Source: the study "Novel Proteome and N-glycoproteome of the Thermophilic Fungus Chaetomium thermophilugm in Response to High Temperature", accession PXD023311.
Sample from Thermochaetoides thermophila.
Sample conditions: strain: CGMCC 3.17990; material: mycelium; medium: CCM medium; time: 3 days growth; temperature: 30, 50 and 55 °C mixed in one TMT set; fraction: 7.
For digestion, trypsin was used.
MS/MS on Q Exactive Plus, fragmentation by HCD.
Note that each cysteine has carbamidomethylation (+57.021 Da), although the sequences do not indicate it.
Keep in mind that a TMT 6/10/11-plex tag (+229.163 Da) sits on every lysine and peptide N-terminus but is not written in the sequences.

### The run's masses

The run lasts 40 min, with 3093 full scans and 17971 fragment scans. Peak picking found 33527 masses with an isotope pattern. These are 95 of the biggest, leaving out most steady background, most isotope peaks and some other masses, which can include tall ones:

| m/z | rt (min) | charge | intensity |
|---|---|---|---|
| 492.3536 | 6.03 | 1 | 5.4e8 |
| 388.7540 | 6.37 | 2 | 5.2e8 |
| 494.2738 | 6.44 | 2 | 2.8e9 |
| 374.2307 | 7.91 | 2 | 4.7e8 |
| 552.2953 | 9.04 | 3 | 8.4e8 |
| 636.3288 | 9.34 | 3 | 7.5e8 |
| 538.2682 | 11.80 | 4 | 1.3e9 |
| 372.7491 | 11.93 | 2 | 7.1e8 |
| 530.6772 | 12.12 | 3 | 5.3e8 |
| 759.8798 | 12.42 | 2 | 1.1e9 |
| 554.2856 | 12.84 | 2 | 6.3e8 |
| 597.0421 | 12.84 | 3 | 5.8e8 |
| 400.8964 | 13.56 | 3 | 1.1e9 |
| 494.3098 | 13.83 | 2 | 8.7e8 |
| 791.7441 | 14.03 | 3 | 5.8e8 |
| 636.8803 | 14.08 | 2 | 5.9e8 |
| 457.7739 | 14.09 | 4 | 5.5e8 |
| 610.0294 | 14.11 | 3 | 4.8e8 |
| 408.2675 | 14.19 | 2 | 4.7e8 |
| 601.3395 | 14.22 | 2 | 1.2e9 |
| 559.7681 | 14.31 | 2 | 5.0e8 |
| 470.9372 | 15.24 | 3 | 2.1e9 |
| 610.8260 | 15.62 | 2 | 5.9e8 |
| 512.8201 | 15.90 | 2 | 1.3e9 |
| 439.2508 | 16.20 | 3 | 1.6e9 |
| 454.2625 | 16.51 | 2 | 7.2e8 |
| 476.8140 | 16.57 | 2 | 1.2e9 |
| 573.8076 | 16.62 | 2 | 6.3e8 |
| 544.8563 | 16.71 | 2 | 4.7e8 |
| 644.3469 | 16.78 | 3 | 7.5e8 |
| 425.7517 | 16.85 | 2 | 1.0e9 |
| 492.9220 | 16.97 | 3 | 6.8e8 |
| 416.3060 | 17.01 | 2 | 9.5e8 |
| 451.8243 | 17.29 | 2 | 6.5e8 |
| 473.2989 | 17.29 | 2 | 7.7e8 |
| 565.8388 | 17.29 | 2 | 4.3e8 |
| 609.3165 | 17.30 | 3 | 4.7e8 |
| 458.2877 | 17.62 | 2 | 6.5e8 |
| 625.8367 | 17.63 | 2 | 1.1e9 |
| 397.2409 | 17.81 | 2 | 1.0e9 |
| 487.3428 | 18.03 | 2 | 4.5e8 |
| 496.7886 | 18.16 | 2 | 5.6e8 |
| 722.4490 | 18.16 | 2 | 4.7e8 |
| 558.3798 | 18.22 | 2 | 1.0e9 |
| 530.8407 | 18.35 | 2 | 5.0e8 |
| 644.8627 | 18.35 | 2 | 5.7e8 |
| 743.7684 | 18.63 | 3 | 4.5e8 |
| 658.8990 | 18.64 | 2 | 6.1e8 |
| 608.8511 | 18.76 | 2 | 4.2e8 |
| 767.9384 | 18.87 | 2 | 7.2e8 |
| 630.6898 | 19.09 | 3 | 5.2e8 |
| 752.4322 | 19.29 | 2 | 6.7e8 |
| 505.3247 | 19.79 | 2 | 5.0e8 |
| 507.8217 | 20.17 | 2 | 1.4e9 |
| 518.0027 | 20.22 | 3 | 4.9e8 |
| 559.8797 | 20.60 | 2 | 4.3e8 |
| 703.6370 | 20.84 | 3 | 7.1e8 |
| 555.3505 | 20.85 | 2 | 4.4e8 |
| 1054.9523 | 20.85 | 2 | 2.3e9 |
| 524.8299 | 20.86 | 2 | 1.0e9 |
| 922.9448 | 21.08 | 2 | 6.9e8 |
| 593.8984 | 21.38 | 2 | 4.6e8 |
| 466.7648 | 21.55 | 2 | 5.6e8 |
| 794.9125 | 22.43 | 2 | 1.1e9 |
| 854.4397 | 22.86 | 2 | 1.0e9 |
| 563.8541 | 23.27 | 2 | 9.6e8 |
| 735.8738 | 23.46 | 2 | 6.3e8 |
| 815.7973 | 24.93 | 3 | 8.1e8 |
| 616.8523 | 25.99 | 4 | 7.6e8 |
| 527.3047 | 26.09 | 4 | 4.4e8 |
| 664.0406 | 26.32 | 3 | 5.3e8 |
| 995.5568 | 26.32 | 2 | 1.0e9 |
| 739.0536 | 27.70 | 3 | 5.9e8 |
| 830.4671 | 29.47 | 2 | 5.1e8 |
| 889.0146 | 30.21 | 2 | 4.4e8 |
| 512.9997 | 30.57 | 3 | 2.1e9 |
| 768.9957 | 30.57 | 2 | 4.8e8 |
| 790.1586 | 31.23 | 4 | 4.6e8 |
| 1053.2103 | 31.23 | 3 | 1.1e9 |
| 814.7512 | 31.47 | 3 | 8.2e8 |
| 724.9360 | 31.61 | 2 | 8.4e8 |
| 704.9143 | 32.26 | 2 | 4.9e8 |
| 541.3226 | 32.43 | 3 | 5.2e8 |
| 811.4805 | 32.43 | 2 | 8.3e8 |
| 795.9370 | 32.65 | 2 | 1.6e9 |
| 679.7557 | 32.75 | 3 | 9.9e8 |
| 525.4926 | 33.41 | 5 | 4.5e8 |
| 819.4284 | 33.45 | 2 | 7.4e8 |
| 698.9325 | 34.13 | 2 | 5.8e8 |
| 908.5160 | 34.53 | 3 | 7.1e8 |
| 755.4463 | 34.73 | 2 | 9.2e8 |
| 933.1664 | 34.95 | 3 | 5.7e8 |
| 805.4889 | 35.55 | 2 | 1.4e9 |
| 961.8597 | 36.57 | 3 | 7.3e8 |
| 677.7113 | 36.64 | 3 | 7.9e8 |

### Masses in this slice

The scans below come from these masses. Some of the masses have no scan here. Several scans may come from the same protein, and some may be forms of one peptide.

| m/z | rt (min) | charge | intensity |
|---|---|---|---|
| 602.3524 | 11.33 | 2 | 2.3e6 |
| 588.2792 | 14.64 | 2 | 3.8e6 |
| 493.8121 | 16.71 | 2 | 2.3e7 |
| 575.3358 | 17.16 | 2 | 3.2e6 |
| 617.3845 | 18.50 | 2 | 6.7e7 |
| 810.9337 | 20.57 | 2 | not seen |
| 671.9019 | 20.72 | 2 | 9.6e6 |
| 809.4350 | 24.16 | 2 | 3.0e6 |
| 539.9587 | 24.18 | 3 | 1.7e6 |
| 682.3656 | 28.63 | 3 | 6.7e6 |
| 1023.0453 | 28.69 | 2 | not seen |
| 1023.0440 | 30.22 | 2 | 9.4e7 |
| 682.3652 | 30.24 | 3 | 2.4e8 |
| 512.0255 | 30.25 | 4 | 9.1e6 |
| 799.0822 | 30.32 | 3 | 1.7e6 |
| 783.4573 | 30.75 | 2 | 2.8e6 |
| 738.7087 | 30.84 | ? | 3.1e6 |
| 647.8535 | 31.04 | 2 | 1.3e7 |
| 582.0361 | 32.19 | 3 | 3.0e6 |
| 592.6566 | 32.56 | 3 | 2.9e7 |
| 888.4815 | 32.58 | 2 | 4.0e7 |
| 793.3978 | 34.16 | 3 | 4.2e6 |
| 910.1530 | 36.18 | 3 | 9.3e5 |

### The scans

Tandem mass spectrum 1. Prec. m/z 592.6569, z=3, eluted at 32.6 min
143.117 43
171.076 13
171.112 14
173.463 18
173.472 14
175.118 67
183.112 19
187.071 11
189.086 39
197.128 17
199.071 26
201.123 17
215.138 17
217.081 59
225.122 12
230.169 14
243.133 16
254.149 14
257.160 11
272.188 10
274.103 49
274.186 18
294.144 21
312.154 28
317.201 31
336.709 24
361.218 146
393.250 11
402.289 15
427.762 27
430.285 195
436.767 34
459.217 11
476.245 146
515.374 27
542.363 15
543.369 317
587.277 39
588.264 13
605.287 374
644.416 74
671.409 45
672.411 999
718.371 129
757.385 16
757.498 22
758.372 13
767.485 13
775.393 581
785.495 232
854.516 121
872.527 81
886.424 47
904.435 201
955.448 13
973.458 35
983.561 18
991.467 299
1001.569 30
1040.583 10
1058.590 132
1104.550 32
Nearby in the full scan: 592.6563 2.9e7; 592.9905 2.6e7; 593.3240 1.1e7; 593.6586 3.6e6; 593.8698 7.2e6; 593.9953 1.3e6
Proposed peptide: SLIEISEGIEDSVR
Probability: 99%
Lower-ranked matches: none found
From: Methionine aminopeptidase 2 (CTHT_0063100, G0SEA9, Chaetomium thermophilum)
Explained peaks:
* 143.117 = internal-GI-CO
* 171.112 = internal-GI
* 175.118 = y1
* 183.112 = internal-IS-H2O
* 187.071 = internal-EG
* 189.086 = internal-SE-CO
* 199.071 = internal-SE-H2O
* 201.123 = internal-IS
* 215.138 = internal-IE-CO
* 217.081 = internal-SE
* 225.122 = internal-IE-H2O
* 230.169 = tag ion
* 243.133 = internal-IE
* 257.160 = y2-NH3
* 274.103 = internal-SEG
* 274.186 = y2
* 294.144 = y5-H2O++
* 317.201 = b1
* 361.218 = y3
* 402.289 = a2
* 430.285 = b2
* 459.217 = y4-NH3
* 476.245 = y4
* 515.374 = a3
* 543.369 = b3
* 587.277 = y5-H2O
* 588.264 = y5-NH3
* 605.287 = y5
* 644.416 = a4
* 672.411 = b4
* 718.371 = y6
* 757.385 = y7-H2O
* 757.498 = a5
* 758.372 = y7-NH3
* 767.485 = b5-H2O
* 775.393 = y7
* 785.495 = b5
* 854.516 = b6-H2O
* 872.527 = b6
* 886.424 = y8-H2O
* 904.435 = y8
* 973.458 = y9-H2O
* 983.561 = b7-H2O
* 991.467 = y9
* 1001.569 = b7
* 1040.583 = b8-H2O
* 1058.590 = b8
* 1104.550 = y10

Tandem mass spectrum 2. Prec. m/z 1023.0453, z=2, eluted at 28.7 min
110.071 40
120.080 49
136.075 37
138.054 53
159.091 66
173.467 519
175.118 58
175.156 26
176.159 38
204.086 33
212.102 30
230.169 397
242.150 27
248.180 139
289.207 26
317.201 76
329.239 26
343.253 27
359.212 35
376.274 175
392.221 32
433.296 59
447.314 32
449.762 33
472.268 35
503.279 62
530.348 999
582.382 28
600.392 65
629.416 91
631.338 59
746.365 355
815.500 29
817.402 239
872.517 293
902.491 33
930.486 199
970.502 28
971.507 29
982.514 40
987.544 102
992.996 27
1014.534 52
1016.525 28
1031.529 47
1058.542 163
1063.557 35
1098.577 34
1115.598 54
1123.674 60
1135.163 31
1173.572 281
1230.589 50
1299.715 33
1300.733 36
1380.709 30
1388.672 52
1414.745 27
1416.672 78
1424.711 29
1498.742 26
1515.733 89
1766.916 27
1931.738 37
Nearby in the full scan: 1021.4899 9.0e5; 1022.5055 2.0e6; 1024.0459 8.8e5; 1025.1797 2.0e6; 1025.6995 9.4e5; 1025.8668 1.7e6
Proposed peptide: SWQDAIQDGWVPGK
Probability: 99%
Lower-ranked matches: none found
From: Ketol-acid reductoisomerase, mitochondrial (CTHT_0051680, G0SDG3, Chaetomium thermophilum)
Explained peaks:
* 159.091 = immonium W
* 230.169 = tag ion
* 242.150 = internal-IQ
* 289.207 = a1
* 317.201 = b1
* 376.274 = y1
* 433.296 = y2
* 503.279 = b2
* 530.348 = y3
* 629.416 = y4
* 631.338 = b3
* 746.365 = b4
* 815.500 = y5
* 817.402 = b5
* 872.517 = y6
* 902.491 = a6
* 930.486 = b6
* 987.544 = y7
* 1014.534 = prec-NH3++
* 1058.542 = b7
* 1098.577 = y8-NH3
* 1115.598 = y8
* 1173.572 = b8
* 1230.589 = b9
* 1299.715 = y10
* 1388.672 = a10
* 1414.745 = y11
* 1416.672 = b10
* 1515.733 = b11

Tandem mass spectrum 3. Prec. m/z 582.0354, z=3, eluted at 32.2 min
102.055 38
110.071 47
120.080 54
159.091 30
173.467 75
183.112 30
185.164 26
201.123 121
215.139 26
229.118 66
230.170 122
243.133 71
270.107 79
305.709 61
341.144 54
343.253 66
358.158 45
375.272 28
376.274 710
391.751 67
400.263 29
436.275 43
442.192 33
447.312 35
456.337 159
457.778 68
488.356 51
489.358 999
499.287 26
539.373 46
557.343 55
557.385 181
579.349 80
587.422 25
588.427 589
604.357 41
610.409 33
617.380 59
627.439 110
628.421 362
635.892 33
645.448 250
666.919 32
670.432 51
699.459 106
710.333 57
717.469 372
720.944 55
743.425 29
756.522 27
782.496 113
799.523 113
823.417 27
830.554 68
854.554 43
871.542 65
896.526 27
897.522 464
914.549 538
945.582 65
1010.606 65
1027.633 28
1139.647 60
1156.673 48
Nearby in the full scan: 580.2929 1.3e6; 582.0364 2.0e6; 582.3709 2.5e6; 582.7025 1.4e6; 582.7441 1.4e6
Proposed peptide: unassigned

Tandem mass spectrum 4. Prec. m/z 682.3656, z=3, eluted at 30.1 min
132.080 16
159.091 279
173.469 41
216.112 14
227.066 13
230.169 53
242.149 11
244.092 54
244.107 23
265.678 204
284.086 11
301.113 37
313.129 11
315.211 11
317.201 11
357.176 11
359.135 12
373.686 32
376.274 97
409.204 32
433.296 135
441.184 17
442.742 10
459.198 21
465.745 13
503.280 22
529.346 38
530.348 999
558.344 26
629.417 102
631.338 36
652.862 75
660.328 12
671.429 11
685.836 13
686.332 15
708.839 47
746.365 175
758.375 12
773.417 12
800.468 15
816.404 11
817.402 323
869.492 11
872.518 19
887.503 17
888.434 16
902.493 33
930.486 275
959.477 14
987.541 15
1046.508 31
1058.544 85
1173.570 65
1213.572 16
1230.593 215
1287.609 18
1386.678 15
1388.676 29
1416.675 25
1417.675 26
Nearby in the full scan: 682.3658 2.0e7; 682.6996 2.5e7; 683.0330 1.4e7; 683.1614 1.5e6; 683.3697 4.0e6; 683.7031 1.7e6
Same neutral mass as scan 2, at another charge. Shared peaks include scan 2's b9, b10, y1, y2, y3, y4, y6 and y7.
Proposed peptide: SWQDAIQDGWVPGK
Probability: 99%
Lower-ranked matches: none found
From: Ketol-acid reductoisomerase, mitochondrial (CTHT_0051680, G0SDG3, Chaetomium thermophilum)
Explained peaks:
* 159.091 = immonium W
* 216.112 = internal-GW-CO
* 230.169 = tag ion
* 242.149 = internal-IQ
* 244.092 = internal-QD
* 244.107 = internal-GW
* 265.678 = y3++
* 301.113 = internal-QDG
* 315.211 = y4++
* 317.201 = b1
* 357.176 = internal-IQD
* 359.135 = internal-DGW
* 376.274 = y1
* 433.296 = y2
* 503.280 = b2
* 530.348 = y3
* 629.417 = y4
* 631.338 = b3
* 746.365 = b4
* 817.402 = b5
* 872.518 = y6
* 902.493 = a6
* 930.486 = b6
* 987.541 = y7
* 1058.544 = b7
* 1173.570 = b8
* 1213.572 = b9-NH3
* 1230.593 = b9
* 1388.676 = a10
* 1416.675 = b10
* 1417.675 = b10 isotope

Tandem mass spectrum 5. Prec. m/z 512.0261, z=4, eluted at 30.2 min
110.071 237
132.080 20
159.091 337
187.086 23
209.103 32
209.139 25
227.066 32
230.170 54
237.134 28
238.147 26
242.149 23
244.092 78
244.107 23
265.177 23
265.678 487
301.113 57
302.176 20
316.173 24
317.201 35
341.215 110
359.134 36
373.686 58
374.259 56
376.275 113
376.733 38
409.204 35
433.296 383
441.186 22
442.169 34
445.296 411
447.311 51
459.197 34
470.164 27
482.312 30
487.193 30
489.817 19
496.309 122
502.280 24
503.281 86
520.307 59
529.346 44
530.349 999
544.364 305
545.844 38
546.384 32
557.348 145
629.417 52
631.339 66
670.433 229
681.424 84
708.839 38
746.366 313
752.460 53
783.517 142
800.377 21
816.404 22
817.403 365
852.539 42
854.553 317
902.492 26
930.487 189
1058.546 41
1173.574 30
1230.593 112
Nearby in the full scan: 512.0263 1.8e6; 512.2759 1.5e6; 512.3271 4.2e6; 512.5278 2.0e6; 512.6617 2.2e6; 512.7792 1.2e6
Same neutral mass as scan 4, at another charge and at about the same time. Shared peaks include that scan's b7, b8, b9, y1, y2, y3, y3++ and y4.
Proposed peptide: SWQDAIQDGWVPGK
Probability: 99%
Lower-ranked matches: none found
From: Ketol-acid reductoisomerase, mitochondrial (CTHT_0051680, G0SDG3, Chaetomium thermophilum)
Explained peaks:
* 159.091 = immonium W
* 230.170 = tag ion
* 242.149 = internal-IQ
* 244.092 = internal-QD
* 244.107 = internal-GW
* 265.678 = y3++
* 301.113 = internal-QDG
* 317.201 = b1
* 359.134 = internal-DGW
* 376.275 = y1
* 433.296 = y2
* 487.193 = internal-QDGW
* 503.281 = b2
* 530.349 = y3
* 629.417 = y4
* 631.339 = b3
* 746.366 = b4
* 800.377 = b5-NH3
* 817.403 = b5
* 902.492 = a6
* 930.487 = b6
* 1058.546 = b7
* 1173.574 = b8
* 1230.593 = b9
Likely interfering peptide: VLDLIAHVAK, charge 3, m/z 513.00; its peaks: y2 447.311, y3 546.384, b3 557.348, b4 670.433, b5 783.517, b6 854.553

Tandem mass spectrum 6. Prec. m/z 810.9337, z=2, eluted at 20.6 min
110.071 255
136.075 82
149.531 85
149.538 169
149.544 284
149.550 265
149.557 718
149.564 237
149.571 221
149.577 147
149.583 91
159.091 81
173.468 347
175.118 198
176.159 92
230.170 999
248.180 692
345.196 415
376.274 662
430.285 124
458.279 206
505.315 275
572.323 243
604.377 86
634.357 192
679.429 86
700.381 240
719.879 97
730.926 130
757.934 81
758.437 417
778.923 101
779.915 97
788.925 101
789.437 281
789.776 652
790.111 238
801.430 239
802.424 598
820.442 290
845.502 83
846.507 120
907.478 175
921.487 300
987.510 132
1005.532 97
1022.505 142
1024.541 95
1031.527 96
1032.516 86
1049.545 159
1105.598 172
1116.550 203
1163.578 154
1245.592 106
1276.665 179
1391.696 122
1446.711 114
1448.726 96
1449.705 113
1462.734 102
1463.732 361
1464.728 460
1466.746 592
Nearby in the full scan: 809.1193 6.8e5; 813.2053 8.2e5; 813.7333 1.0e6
Proposed peptide: DLNQTWEEK
Probability: 99%
Lower-ranked matches: none found
From: Putative microtubule motor protein (CTHT_0062530, G0SE58, Chaetomium thermophilum)
Explained peaks:
* 159.091 = immonium W
* 230.170 = tag ion
* 345.196 = b1
* 376.274 = y1
* 430.285 = a2
* 458.279 = b2
* 505.315 = y2
* 572.323 = b3
* 634.357 = y3
* 700.381 = b4
* 801.430 = b5
* 802.424 = prec-NH3++
* 820.442 = y4
* 921.487 = y5
* 987.510 = b6
* 1031.527 = y6-H2O
* 1032.516 = y6-NH3
* 1049.545 = y6
* 1116.550 = b7
* 1163.578 = y7
* 1245.592 = b8
* 1276.665 = y8

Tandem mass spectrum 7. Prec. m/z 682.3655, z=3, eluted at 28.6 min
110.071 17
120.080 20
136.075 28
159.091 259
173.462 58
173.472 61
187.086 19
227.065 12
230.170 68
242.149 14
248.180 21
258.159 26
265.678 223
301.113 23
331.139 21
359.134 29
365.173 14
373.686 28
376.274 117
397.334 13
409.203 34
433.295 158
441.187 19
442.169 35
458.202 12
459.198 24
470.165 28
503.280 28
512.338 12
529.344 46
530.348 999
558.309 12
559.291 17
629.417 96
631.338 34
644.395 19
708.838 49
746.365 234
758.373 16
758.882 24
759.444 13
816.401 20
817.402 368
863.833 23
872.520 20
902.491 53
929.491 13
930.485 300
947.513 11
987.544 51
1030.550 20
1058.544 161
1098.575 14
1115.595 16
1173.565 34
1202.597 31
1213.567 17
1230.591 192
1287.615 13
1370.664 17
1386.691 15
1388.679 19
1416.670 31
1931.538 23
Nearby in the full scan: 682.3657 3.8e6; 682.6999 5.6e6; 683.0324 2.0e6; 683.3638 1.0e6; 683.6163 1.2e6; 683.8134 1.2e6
The same precursor as scan 4. The peaks in common include that scan's b10, y1, y2, y3, y3++, y4, y6 and y7.
Proposed peptide: SWQDAIQDGWVPGK
Probability: 99%
Lower-ranked matches: none found
From: Ketol-acid reductoisomerase, mitochondrial (CTHT_0051680, G0SDG3, Chaetomium thermophilum)
Explained peaks:
* 159.091 = immonium W
* 230.170 = tag ion
* 242.149 = internal-IQ
* 265.678 = y3++
* 301.113 = internal-QDG
* 359.134 = internal-DGW
* 376.274 = y1
* 433.295 = y2
* 458.202 = internal-DGWV
* 503.280 = b2
* 512.338 = y3-H2O
* 530.348 = y3
* 558.309 = y8++
* 629.417 = y4
* 631.338 = b3
* 746.365 = b4
* 817.402 = b5
* 872.520 = y6
* 902.491 = a6
* 930.485 = b6
* 987.544 = y7
* 1030.550 = a7
* 1058.544 = b7
* 1098.575 = y8-NH3
* 1115.595 = y8
* 1173.565 = b8
* 1202.597 = a9
* 1213.567 = b9-NH3
* 1230.591 = b9
* 1388.679 = a10
* 1416.670 = b10

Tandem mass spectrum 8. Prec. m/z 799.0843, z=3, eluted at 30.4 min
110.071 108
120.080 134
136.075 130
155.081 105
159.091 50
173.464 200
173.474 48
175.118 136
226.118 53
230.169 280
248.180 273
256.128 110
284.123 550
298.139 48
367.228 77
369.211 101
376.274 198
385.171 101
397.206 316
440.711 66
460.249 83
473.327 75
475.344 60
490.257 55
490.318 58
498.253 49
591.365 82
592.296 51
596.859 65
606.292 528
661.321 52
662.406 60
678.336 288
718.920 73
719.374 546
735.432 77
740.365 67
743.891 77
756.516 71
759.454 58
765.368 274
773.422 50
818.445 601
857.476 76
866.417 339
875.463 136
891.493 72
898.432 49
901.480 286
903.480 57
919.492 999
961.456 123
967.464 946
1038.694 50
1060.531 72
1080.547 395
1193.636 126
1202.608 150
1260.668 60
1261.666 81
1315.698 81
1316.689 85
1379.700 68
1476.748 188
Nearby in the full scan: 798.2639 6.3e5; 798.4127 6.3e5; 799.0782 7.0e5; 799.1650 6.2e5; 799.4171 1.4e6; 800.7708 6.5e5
Proposed peptide: SSSDIVTPGELITTSPQFMR
Probability: 99%
Lower-ranked matches: none found
From: Putative exosome complex protein (CTHT_0045080, G0S9A0, Chaetomium thermophilum)
Explained peaks:
* 120.080 = immonium F
* 155.081 = internal-PG
* 175.118 = y1
* 226.118 = internal-PQ
* 230.169 = tag ion
* 256.128 = internal-TPG
* 284.123 = internal-PGE
* 385.171 = internal-TPGE
* 397.206 = internal-PGEL
* 606.292 = b4
* 678.336 = y5
* 719.374 = b5
* 765.368 = y6
* 818.445 = b6
* 866.417 = y7
* 891.493 = a7
* 901.480 = b7-H2O
* 919.492 = b7
* 967.464 = y8
* 1080.547 = y9
* 1193.636 = y10
* 1202.608 = b10
* 1315.698 = b11
* 1379.700 = y12
* 1476.748 = y13

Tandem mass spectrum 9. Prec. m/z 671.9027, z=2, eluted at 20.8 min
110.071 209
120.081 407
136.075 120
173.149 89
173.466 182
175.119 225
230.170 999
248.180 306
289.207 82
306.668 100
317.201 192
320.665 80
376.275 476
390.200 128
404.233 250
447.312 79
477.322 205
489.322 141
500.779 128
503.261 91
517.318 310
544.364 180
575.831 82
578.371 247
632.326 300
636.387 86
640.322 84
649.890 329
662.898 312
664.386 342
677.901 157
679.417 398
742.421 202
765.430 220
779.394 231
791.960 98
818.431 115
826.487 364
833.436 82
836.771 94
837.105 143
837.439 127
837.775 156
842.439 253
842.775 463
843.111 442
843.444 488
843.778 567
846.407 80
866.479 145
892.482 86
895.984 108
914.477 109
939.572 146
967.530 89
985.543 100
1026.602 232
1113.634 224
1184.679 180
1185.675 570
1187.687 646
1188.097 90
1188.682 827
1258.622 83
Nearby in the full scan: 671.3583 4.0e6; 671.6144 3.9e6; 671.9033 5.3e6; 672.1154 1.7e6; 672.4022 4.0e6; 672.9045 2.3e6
Proposed peptide: SSLFTTTK
Probability: 99%
Lower-ranked matches: none found
From: Putative exosome complex protein (CTHT_0045080, G0S9A0, Chaetomium thermophilum)
Explained peaks:
* 120.081 = immonium F
* 230.170 = tag ion
* 289.207 = a1
* 317.201 = b1
* 376.275 = y1
* 404.233 = b2
* 477.322 = y2
* 489.322 = a3
* 517.318 = b3
* 578.371 = y3
* 636.387 = a4
* 662.898 = prec-H2O++
* 664.386 = b4
* 679.417 = y4
* 765.430 = b5
* 826.487 = y5
* 866.479 = b6
* 939.572 = y6
* 967.530 = b7
* 1026.602 = y7

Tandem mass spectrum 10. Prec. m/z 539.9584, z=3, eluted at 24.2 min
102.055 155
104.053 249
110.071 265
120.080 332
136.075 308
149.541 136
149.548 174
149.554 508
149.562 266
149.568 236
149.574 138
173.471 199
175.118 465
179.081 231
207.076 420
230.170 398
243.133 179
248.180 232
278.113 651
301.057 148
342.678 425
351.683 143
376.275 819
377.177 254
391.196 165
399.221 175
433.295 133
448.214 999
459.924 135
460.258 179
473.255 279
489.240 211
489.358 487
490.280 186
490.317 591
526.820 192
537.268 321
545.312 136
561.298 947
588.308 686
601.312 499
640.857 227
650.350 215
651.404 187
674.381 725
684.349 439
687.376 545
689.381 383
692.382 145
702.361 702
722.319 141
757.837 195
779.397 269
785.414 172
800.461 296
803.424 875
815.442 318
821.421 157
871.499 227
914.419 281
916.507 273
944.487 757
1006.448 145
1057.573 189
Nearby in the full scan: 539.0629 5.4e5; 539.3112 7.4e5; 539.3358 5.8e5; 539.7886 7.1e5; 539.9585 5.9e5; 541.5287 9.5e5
Proposed peptide: DQQTLELLASDR
Probability: 99%
Lower-ranked matches: none found
From: C3H1-type domain-containing protein (CTHT_0062660, G0SE68, Chaetomium thermophilum)
Explained peaks:
* 102.055 = immonium E
* 175.118 = y1
* 230.170 = tag ion
* 377.177 = y3
* 448.214 = y4
* 473.255 = b2
* 561.298 = y5
* 601.312 = b3
* 674.381 = y6
* 684.349 = b4-H2O
* 702.361 = b4
* 785.414 = y7-H2O
* 803.424 = y7
* 815.442 = b5
* 916.507 = y8
* 944.487 = b6
* 1057.573 = b7

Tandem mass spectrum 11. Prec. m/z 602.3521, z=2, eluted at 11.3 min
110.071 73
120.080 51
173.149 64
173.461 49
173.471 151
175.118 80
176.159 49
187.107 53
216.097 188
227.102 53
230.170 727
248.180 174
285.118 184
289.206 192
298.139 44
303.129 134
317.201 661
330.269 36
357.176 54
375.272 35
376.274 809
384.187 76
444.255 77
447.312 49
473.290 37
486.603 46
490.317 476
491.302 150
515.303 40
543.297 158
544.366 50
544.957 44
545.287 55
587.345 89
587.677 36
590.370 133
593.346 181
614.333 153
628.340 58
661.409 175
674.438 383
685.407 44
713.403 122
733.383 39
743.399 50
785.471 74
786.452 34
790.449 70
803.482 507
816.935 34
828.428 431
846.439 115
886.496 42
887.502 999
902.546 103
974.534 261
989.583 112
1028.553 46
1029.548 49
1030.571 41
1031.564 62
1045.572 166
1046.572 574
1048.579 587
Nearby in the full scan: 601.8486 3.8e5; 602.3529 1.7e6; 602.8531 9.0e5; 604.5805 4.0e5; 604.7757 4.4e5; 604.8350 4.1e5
Proposed peptide: SPEAVDK
Probability: 99%
Lower-ranked matches: none found
From: Mitochondrial intermediate peptidase (CTHT_0053100, G0SDV2, Chaetomium thermophilum)
Explained peaks:
* 227.102 = internal-PE
* 230.170 = tag ion
* 289.206 = a1
* 298.139 = internal-PEA
* 317.201 = b1
* 376.274 = y1
* 444.255 = y6++
* 473.290 = y2-H2O
* 491.302 = y2
* 515.303 = a3
* 543.297 = b3
* 590.370 = y3
* 593.346 = prec-H2O++
* 614.333 = b4
* 661.409 = y4
* 685.407 = a5
* 713.403 = b5
* 790.449 = y5
* 828.428 = b6
* 887.502 = y6

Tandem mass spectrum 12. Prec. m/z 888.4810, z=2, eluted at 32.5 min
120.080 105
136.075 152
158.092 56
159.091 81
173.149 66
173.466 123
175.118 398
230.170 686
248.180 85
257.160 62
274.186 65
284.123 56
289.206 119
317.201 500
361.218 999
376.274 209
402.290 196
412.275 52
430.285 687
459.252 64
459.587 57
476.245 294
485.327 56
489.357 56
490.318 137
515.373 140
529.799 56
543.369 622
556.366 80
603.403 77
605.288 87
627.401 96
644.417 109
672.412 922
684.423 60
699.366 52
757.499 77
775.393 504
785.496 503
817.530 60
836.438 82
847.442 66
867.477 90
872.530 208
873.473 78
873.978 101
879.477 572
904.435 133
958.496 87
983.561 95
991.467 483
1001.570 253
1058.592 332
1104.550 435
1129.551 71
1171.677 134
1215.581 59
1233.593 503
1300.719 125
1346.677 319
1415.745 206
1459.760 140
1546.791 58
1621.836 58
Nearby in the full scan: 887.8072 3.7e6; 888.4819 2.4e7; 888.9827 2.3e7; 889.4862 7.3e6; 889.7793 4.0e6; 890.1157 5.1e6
Same neutral mass as scan 1, in a different charge state and at about the same time. Recurring here: that scan's y2, y3, y4, y5, y7, y8, y9 and y10.
Proposed peptide: SLIEISEGIEDSVR
Probability: 99%
Lower-ranked matches: none found
From: Methionine aminopeptidase 2 (CTHT_0063100, G0SEA9, Chaetomium thermophilum)
Explained peaks:
* 158.092 = y1-NH3
* 175.118 = y1
* 230.170 = tag ion
* 257.160 = y2-NH3
* 274.186 = y2
* 289.206 = a1
* 317.201 = b1
* 361.218 = y3
* 402.290 = a2
* 412.275 = b2-H2O
* 430.285 = b2
* 476.245 = y4
* 515.373 = a3
* 543.369 = b3
* 605.288 = y5
* 644.417 = a4
* 672.412 = b4
* 757.499 = a5
* 775.393 = y7
* 785.496 = b5
* 872.530 = b6
* 879.477 = prec-H2O++
* 904.435 = y8
* 983.561 = b7-H2O
* 991.467 = y9
* 1001.570 = b7
* 1058.592 = b8
* 1104.550 = y10
* 1171.677 = b9
* 1215.581 = y11-H2O
* 1233.593 = y11
* 1300.719 = b10
* 1346.677 = y12
* 1415.745 = b11
* 1459.760 = y13

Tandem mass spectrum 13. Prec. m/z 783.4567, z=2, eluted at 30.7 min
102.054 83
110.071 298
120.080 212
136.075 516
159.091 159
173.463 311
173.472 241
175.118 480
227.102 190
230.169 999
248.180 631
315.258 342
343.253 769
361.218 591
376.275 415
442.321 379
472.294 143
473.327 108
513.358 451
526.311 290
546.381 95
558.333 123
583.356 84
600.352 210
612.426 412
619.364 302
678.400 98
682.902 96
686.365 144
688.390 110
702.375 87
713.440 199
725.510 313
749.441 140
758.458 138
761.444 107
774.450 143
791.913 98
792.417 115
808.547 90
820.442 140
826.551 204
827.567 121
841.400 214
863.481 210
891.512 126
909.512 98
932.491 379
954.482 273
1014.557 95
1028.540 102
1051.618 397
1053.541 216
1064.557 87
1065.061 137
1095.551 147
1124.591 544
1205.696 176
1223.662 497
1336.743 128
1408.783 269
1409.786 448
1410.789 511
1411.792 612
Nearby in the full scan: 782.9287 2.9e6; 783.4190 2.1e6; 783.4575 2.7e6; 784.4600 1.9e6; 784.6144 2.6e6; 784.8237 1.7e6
Proposed peptide: LVAVLTYTDSVR
Probability: 99%
Lower-ranked matches: none found
From: Aspartyl-tRNA synthetase-like protein (CTHT_0060810, G0SF50, Chaetomium thermophilum)
Explained peaks:
* 136.075 = immonium Y
* 175.118 = y1
* 230.169 = tag ion
* 315.258 = a1
* 343.253 = b1
* 361.218 = y3
* 442.321 = b2
* 513.358 = b3
* 612.426 = b4
* 725.510 = b5
* 774.450 = prec-H2O++
* 808.547 = b6-H2O
* 826.551 = b6
* 841.400 = y7
* 954.482 = y8
* 1124.591 = y10
* 1205.696 = b9
* 1223.662 = y11

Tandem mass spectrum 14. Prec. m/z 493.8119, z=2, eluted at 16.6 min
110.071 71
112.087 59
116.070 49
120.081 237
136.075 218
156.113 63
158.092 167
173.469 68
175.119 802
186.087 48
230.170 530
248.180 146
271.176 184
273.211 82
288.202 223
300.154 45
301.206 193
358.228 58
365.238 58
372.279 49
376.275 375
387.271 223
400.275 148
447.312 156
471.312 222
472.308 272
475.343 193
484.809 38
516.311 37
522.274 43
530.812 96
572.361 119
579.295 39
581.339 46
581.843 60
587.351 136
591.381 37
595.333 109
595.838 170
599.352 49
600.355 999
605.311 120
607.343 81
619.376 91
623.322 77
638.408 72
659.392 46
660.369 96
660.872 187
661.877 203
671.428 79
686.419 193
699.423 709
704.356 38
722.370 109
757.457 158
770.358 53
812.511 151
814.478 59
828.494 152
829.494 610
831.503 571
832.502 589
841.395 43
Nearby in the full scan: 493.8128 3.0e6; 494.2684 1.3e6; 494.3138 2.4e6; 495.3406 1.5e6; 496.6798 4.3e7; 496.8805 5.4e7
Proposed peptide: AVAEVLR
Probability: 90%
Lower-ranked matches: AVAEVIR 10%
From: Mitochondrial intermediate peptidase (CTHT_0053100, G0SDV2, Chaetomium thermophilum)
Explained peaks (best match):
* 112.087 = immonium R-NH3
* 158.092 = y1-NH3
* 175.119 = y1
* 230.170 = tag ion
* 271.176 = y2-NH3
* 273.211 = a1
* 288.202 = y2
* 300.154 = internal-VAE
* 301.206 = b1
* 372.279 = a2
* 387.271 = y3
* 400.275 = b2
* 471.312 = b3
* 484.809 = prec-H2O++
* 516.311 = y4
* 572.361 = a4
* 587.351 = y5
* 600.355 = b4
* 671.428 = a5
* 686.419 = y6
* 699.423 = b5
* 812.511 = b6

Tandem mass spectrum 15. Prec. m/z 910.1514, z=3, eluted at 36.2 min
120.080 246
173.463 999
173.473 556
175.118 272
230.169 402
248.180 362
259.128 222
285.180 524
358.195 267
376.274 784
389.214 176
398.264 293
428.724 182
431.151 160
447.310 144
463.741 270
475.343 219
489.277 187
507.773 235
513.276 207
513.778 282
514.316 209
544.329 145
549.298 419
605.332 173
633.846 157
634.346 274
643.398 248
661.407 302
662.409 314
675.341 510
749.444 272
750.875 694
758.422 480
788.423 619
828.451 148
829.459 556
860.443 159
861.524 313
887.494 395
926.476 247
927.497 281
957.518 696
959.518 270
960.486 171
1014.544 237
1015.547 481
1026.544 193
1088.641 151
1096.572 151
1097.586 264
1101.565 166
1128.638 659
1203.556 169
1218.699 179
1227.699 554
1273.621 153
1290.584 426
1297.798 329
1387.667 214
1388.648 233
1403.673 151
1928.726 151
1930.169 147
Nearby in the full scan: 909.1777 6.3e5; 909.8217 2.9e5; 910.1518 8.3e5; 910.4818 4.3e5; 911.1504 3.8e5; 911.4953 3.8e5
Proposed peptide: unidentified
Several fragments fit a peptide of similar m/z: ISNVDAQGSGDNIVIQVIGEISNR, charge 3, m/z 909.82; its peaks: y1 175.118, y4 489.277, b3 544.329, b4 643.398, y6 675.341, b5 758.422, y7 788.423, b6 829.459, y8 887.494, b7 957.518, b8 1014.544, y9 1015.547, y10 1128.638, y11 1227.699, b11 1273.621, b12 1387.667

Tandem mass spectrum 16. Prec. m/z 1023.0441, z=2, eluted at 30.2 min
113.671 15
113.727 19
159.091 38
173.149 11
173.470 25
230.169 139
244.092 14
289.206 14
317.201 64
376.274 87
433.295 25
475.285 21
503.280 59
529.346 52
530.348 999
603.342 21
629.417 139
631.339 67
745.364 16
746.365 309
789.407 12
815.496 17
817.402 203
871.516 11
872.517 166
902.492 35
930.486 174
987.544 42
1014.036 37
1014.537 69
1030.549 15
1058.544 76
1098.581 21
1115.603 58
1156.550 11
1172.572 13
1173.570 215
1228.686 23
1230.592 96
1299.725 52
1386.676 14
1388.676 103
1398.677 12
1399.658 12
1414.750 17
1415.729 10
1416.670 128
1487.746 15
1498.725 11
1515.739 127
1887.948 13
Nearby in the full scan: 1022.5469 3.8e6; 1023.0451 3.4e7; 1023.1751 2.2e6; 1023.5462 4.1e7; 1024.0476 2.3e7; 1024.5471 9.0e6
Same neutral mass as scan 7, in a different charge state, but 2 min later. Shared peaks include scan 7's b10, y1, y2, y3, y4, y6, y7 and y8.
Proposed peptide: SWQDAIQDGWVPGK
Probability: 99%
Lower-ranked matches: none found
From: Ketol-acid reductoisomerase, mitochondrial (CTHT_0051680, G0SDG3, Chaetomium thermophilum)
Explained peaks:
* 159.091 = immonium W
* 230.169 = tag ion
* 244.092 = internal-QD
* 289.206 = a1
* 317.201 = b1
* 376.274 = y1
* 433.295 = y2
* 475.285 = a2
* 503.280 = b2
* 530.348 = y3
* 603.342 = a3
* 629.417 = y4
* 631.339 = b3
* 746.365 = b4
* 789.407 = a5
* 815.496 = y5
* 817.402 = b5
* 872.517 = y6
* 902.492 = a6
* 930.486 = b6
* 987.544 = y7
* 1014.036 = prec-H2O++
* 1014.537 = prec-NH3++
* 1030.549 = a7
* 1058.544 = b7
* 1098.581 = y8-NH3
* 1115.603 = y8
* 1156.550 = b8-NH3
* 1173.570 = b8
* 1228.686 = y9
* 1230.592 = b9
* 1299.725 = y10
* 1388.676 = a10
* 1414.750 = y11
* 1416.670 = b10
* 1487.746 = a11
* 1498.725 = b11-NH3
* 1515.739 = b11

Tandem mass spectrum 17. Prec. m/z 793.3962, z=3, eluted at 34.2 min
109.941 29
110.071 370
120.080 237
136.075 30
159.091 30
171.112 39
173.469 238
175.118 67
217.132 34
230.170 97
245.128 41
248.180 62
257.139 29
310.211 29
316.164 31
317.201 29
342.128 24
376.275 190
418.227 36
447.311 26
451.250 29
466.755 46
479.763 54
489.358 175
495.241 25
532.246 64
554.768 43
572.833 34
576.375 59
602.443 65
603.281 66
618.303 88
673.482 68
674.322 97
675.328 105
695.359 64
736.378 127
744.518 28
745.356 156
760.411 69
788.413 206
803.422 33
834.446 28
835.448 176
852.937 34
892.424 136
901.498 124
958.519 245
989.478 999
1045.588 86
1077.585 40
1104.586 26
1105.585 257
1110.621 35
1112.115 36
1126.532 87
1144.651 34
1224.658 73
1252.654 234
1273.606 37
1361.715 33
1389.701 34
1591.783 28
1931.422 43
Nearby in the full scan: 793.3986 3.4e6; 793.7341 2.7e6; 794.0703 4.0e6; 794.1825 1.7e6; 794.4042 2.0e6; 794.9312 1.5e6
Proposed peptide: SWDGIIGFFHPFAAAGGGGER
Probability: 99%
Lower-ranked matches: none found
From: GDP-Man:Man(3)GlcNAc(2)-PP-Dol alpha-1,2-mannosyltransferase (CTHT_0015870, G0S238, Chaetomium thermophilum)
Explained peaks:
* 110.071 = immonium H
* 120.080 = immonium F
* 159.091 = immonium W
* 171.112 = internal-GI
* 175.118 = y1
* 217.132 = internal-PF-CO
* 230.170 = tag ion
* 245.128 = internal-PF
* 316.164 = internal-PFA
* 317.201 = b1
* 495.241 = y11++
* 532.246 = y6
* 554.768 = y12-H2O++
* 603.281 = y7
* 618.303 = b3
* 674.322 = y8
* 675.328 = b4
* 695.359 = b10++
* 745.356 = y9
* 788.413 = b5
* 852.937 = b13++
* 892.424 = y10
* 901.498 = b6
* 958.519 = b7
* 989.478 = y11
* 1077.585 = a8
* 1105.585 = b8
* 1126.532 = y12
* 1224.658 = a9
* 1252.654 = b9
* 1273.606 = y13
* 1361.715 = a10
* 1389.701 = b10

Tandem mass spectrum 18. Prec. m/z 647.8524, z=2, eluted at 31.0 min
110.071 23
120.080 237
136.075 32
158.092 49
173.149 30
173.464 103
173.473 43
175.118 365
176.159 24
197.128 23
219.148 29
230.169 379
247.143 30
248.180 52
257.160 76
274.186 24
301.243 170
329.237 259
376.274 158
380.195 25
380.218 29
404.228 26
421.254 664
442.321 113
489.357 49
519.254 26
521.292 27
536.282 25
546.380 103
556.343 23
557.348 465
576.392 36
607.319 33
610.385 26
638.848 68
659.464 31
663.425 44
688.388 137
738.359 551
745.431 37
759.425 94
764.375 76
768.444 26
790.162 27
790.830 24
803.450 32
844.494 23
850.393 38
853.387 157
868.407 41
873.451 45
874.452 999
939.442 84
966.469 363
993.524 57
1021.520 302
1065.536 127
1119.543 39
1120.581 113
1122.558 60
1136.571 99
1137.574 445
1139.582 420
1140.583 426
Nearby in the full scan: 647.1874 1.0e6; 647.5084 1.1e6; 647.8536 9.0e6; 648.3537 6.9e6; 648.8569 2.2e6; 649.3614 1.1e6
Proposed peptide: VLDMADFVR
Probability: 99%
Lower-ranked matches: none found
From: Mitochondrial intermediate peptidase (CTHT_0053100, G0SDV2, Chaetomium thermophilum)
Explained peaks:
* 120.080 = immonium F
* 158.092 = y1-NH3
* 175.118 = y1
* 219.148 = internal-FV-CO
* 230.169 = tag ion
* 247.143 = internal-FV
* 257.160 = y2-NH3
* 274.186 = y2
* 301.243 = a1
* 329.237 = b1
* 404.228 = y3-NH3
* 421.254 = y3
* 442.321 = b2
* 519.254 = y4-NH3
* 536.282 = y4
* 557.348 = b3
* 607.319 = y5
* 638.848 = prec-H2O++
* 688.388 = b4
* 738.359 = y6
* 759.425 = b5
* 853.387 = y7
* 874.452 = b6
* 966.469 = y8
* 993.524 = a7
* 1021.520 = b7
* 1120.581 = b8

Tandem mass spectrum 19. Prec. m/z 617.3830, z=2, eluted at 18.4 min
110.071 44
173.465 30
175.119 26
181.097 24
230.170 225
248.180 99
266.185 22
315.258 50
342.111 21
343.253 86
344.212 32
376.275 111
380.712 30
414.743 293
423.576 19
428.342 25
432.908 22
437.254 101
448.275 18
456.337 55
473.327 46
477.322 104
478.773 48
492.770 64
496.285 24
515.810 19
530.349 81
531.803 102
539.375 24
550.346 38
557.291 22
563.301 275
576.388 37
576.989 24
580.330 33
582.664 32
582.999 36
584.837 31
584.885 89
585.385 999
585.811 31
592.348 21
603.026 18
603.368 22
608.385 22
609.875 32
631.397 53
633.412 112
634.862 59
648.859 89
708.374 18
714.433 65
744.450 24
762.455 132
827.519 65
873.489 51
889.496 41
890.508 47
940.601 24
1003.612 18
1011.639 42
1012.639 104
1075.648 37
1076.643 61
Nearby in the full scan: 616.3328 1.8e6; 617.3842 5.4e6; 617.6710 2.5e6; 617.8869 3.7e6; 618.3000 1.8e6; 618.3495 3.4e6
Proposed peptide: LLM[Oxidation]TGPK
Probability: 99%
Lower-ranked matches: none found
From: Mitochondrial carrier protein (CTHT_0007260, G0RYM9, Chaetomium thermophilum)
Explained peaks:
* 230.170 = tag ion
* 315.258 = a1
* 343.253 = b1
* 376.275 = y1
* 380.712 = y5-H2O++
* 428.342 = a2
* 437.254 = y6-H2O++
* 456.337 = b2
* 473.327 = y2
* 530.349 = y3
* 539.375 = b3-CH4SO
* 585.385 = prec-CH4SO++
* 603.368 = b3
* 608.385 = prec-H2O++
* 631.397 = y4
* 714.433 = y5-CH4SO
* 827.519 = y6-CH4SO

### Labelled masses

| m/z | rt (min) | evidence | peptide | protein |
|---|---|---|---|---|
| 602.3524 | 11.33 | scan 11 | SPEAVDK | Mitochondrial intermediate peptidase (G0SDV2) |
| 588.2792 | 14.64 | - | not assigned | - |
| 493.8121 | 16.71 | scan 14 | AVAEVLR | Mitochondrial intermediate peptidase (G0SDV2) |
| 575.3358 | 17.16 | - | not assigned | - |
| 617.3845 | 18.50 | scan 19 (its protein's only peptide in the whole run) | LLM[Oxidation]TGPK | Mitochondrial carrier protein (G0RYM9) (rests on one peptide) |
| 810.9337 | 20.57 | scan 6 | DLNQTWEEK | Putative microtubule motor protein (G0SE58) |
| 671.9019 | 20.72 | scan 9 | SSLFTTTK | Putative exosome complex protein (G0S9A0) |
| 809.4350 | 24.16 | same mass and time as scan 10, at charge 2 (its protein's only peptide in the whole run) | DQQTLELLASDR | C3H1-type domain-containing protein (G0SE68) (rests on one peptide) |
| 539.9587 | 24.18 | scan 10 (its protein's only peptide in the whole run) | DQQTLELLASDR | C3H1-type domain-containing protein (G0SE68) (rests on one peptide) |
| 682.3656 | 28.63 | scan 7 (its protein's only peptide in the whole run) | SWQDAIQDGWVPGK | Ketol-acid reductoisomerase, mitochondrial (G0SDG3) (rests on one peptide) |
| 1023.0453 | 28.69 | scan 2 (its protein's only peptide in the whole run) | SWQDAIQDGWVPGK | Ketol-acid reductoisomerase, mitochondrial (G0SDG3) (rests on one peptide) |
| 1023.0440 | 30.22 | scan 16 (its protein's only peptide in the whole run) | SWQDAIQDGWVPGK | Ketol-acid reductoisomerase, mitochondrial (G0SDG3) (rests on one peptide) |
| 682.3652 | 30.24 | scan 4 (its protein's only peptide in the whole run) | SWQDAIQDGWVPGK | Ketol-acid reductoisomerase, mitochondrial (G0SDG3) (rests on one peptide) |
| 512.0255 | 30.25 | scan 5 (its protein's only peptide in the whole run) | SWQDAIQDGWVPGK | Ketol-acid reductoisomerase, mitochondrial (G0SDG3) (rests on one peptide) |
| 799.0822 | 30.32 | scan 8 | SSSDIVTPGELITTSPQFMR | Putative exosome complex protein (G0S9A0) |
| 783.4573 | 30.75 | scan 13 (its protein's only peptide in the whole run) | LVAVLTYTDSVR | Aspartyl-tRNA synthetase-like protein (G0SF50) (rests on one peptide) |
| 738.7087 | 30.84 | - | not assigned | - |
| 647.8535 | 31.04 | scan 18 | VLDMADFVR | Mitochondrial intermediate peptidase (G0SDV2) |
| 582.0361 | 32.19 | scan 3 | not assigned | - |
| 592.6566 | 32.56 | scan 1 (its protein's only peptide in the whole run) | SLIEISEGIEDSVR | Methionine aminopeptidase 2 (G0SEA9) (rests on one peptide) |
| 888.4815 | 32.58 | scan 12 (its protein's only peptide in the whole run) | SLIEISEGIEDSVR | Methionine aminopeptidase 2 (G0SEA9) (rests on one peptide) |
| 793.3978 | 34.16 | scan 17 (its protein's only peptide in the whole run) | SWDGIIGFFHPFAAAGGGGER | GDP-Man:Man(3)GlcNAc(2)-PP-Dol alpha-1,2-mannosyltransferase (G0S238) (rests on one peptide) |
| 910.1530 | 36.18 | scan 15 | not assigned | - |

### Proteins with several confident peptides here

- Scans 8 and 9: 2 peptides of Putative exosome complex protein (CTHT_0045080, G0S9A0, Chaetomium thermophilum). These scans cover residues 49-76 of its 358 residues.
- Scans 11, 14 and 18: 3 peptides of Mitochondrial intermediate peptidase (CTHT_0053100, G0SDV2, Chaetomium thermophilum). These scans cover residues 169-177, 232-238 and 377-383 of its 830 residues.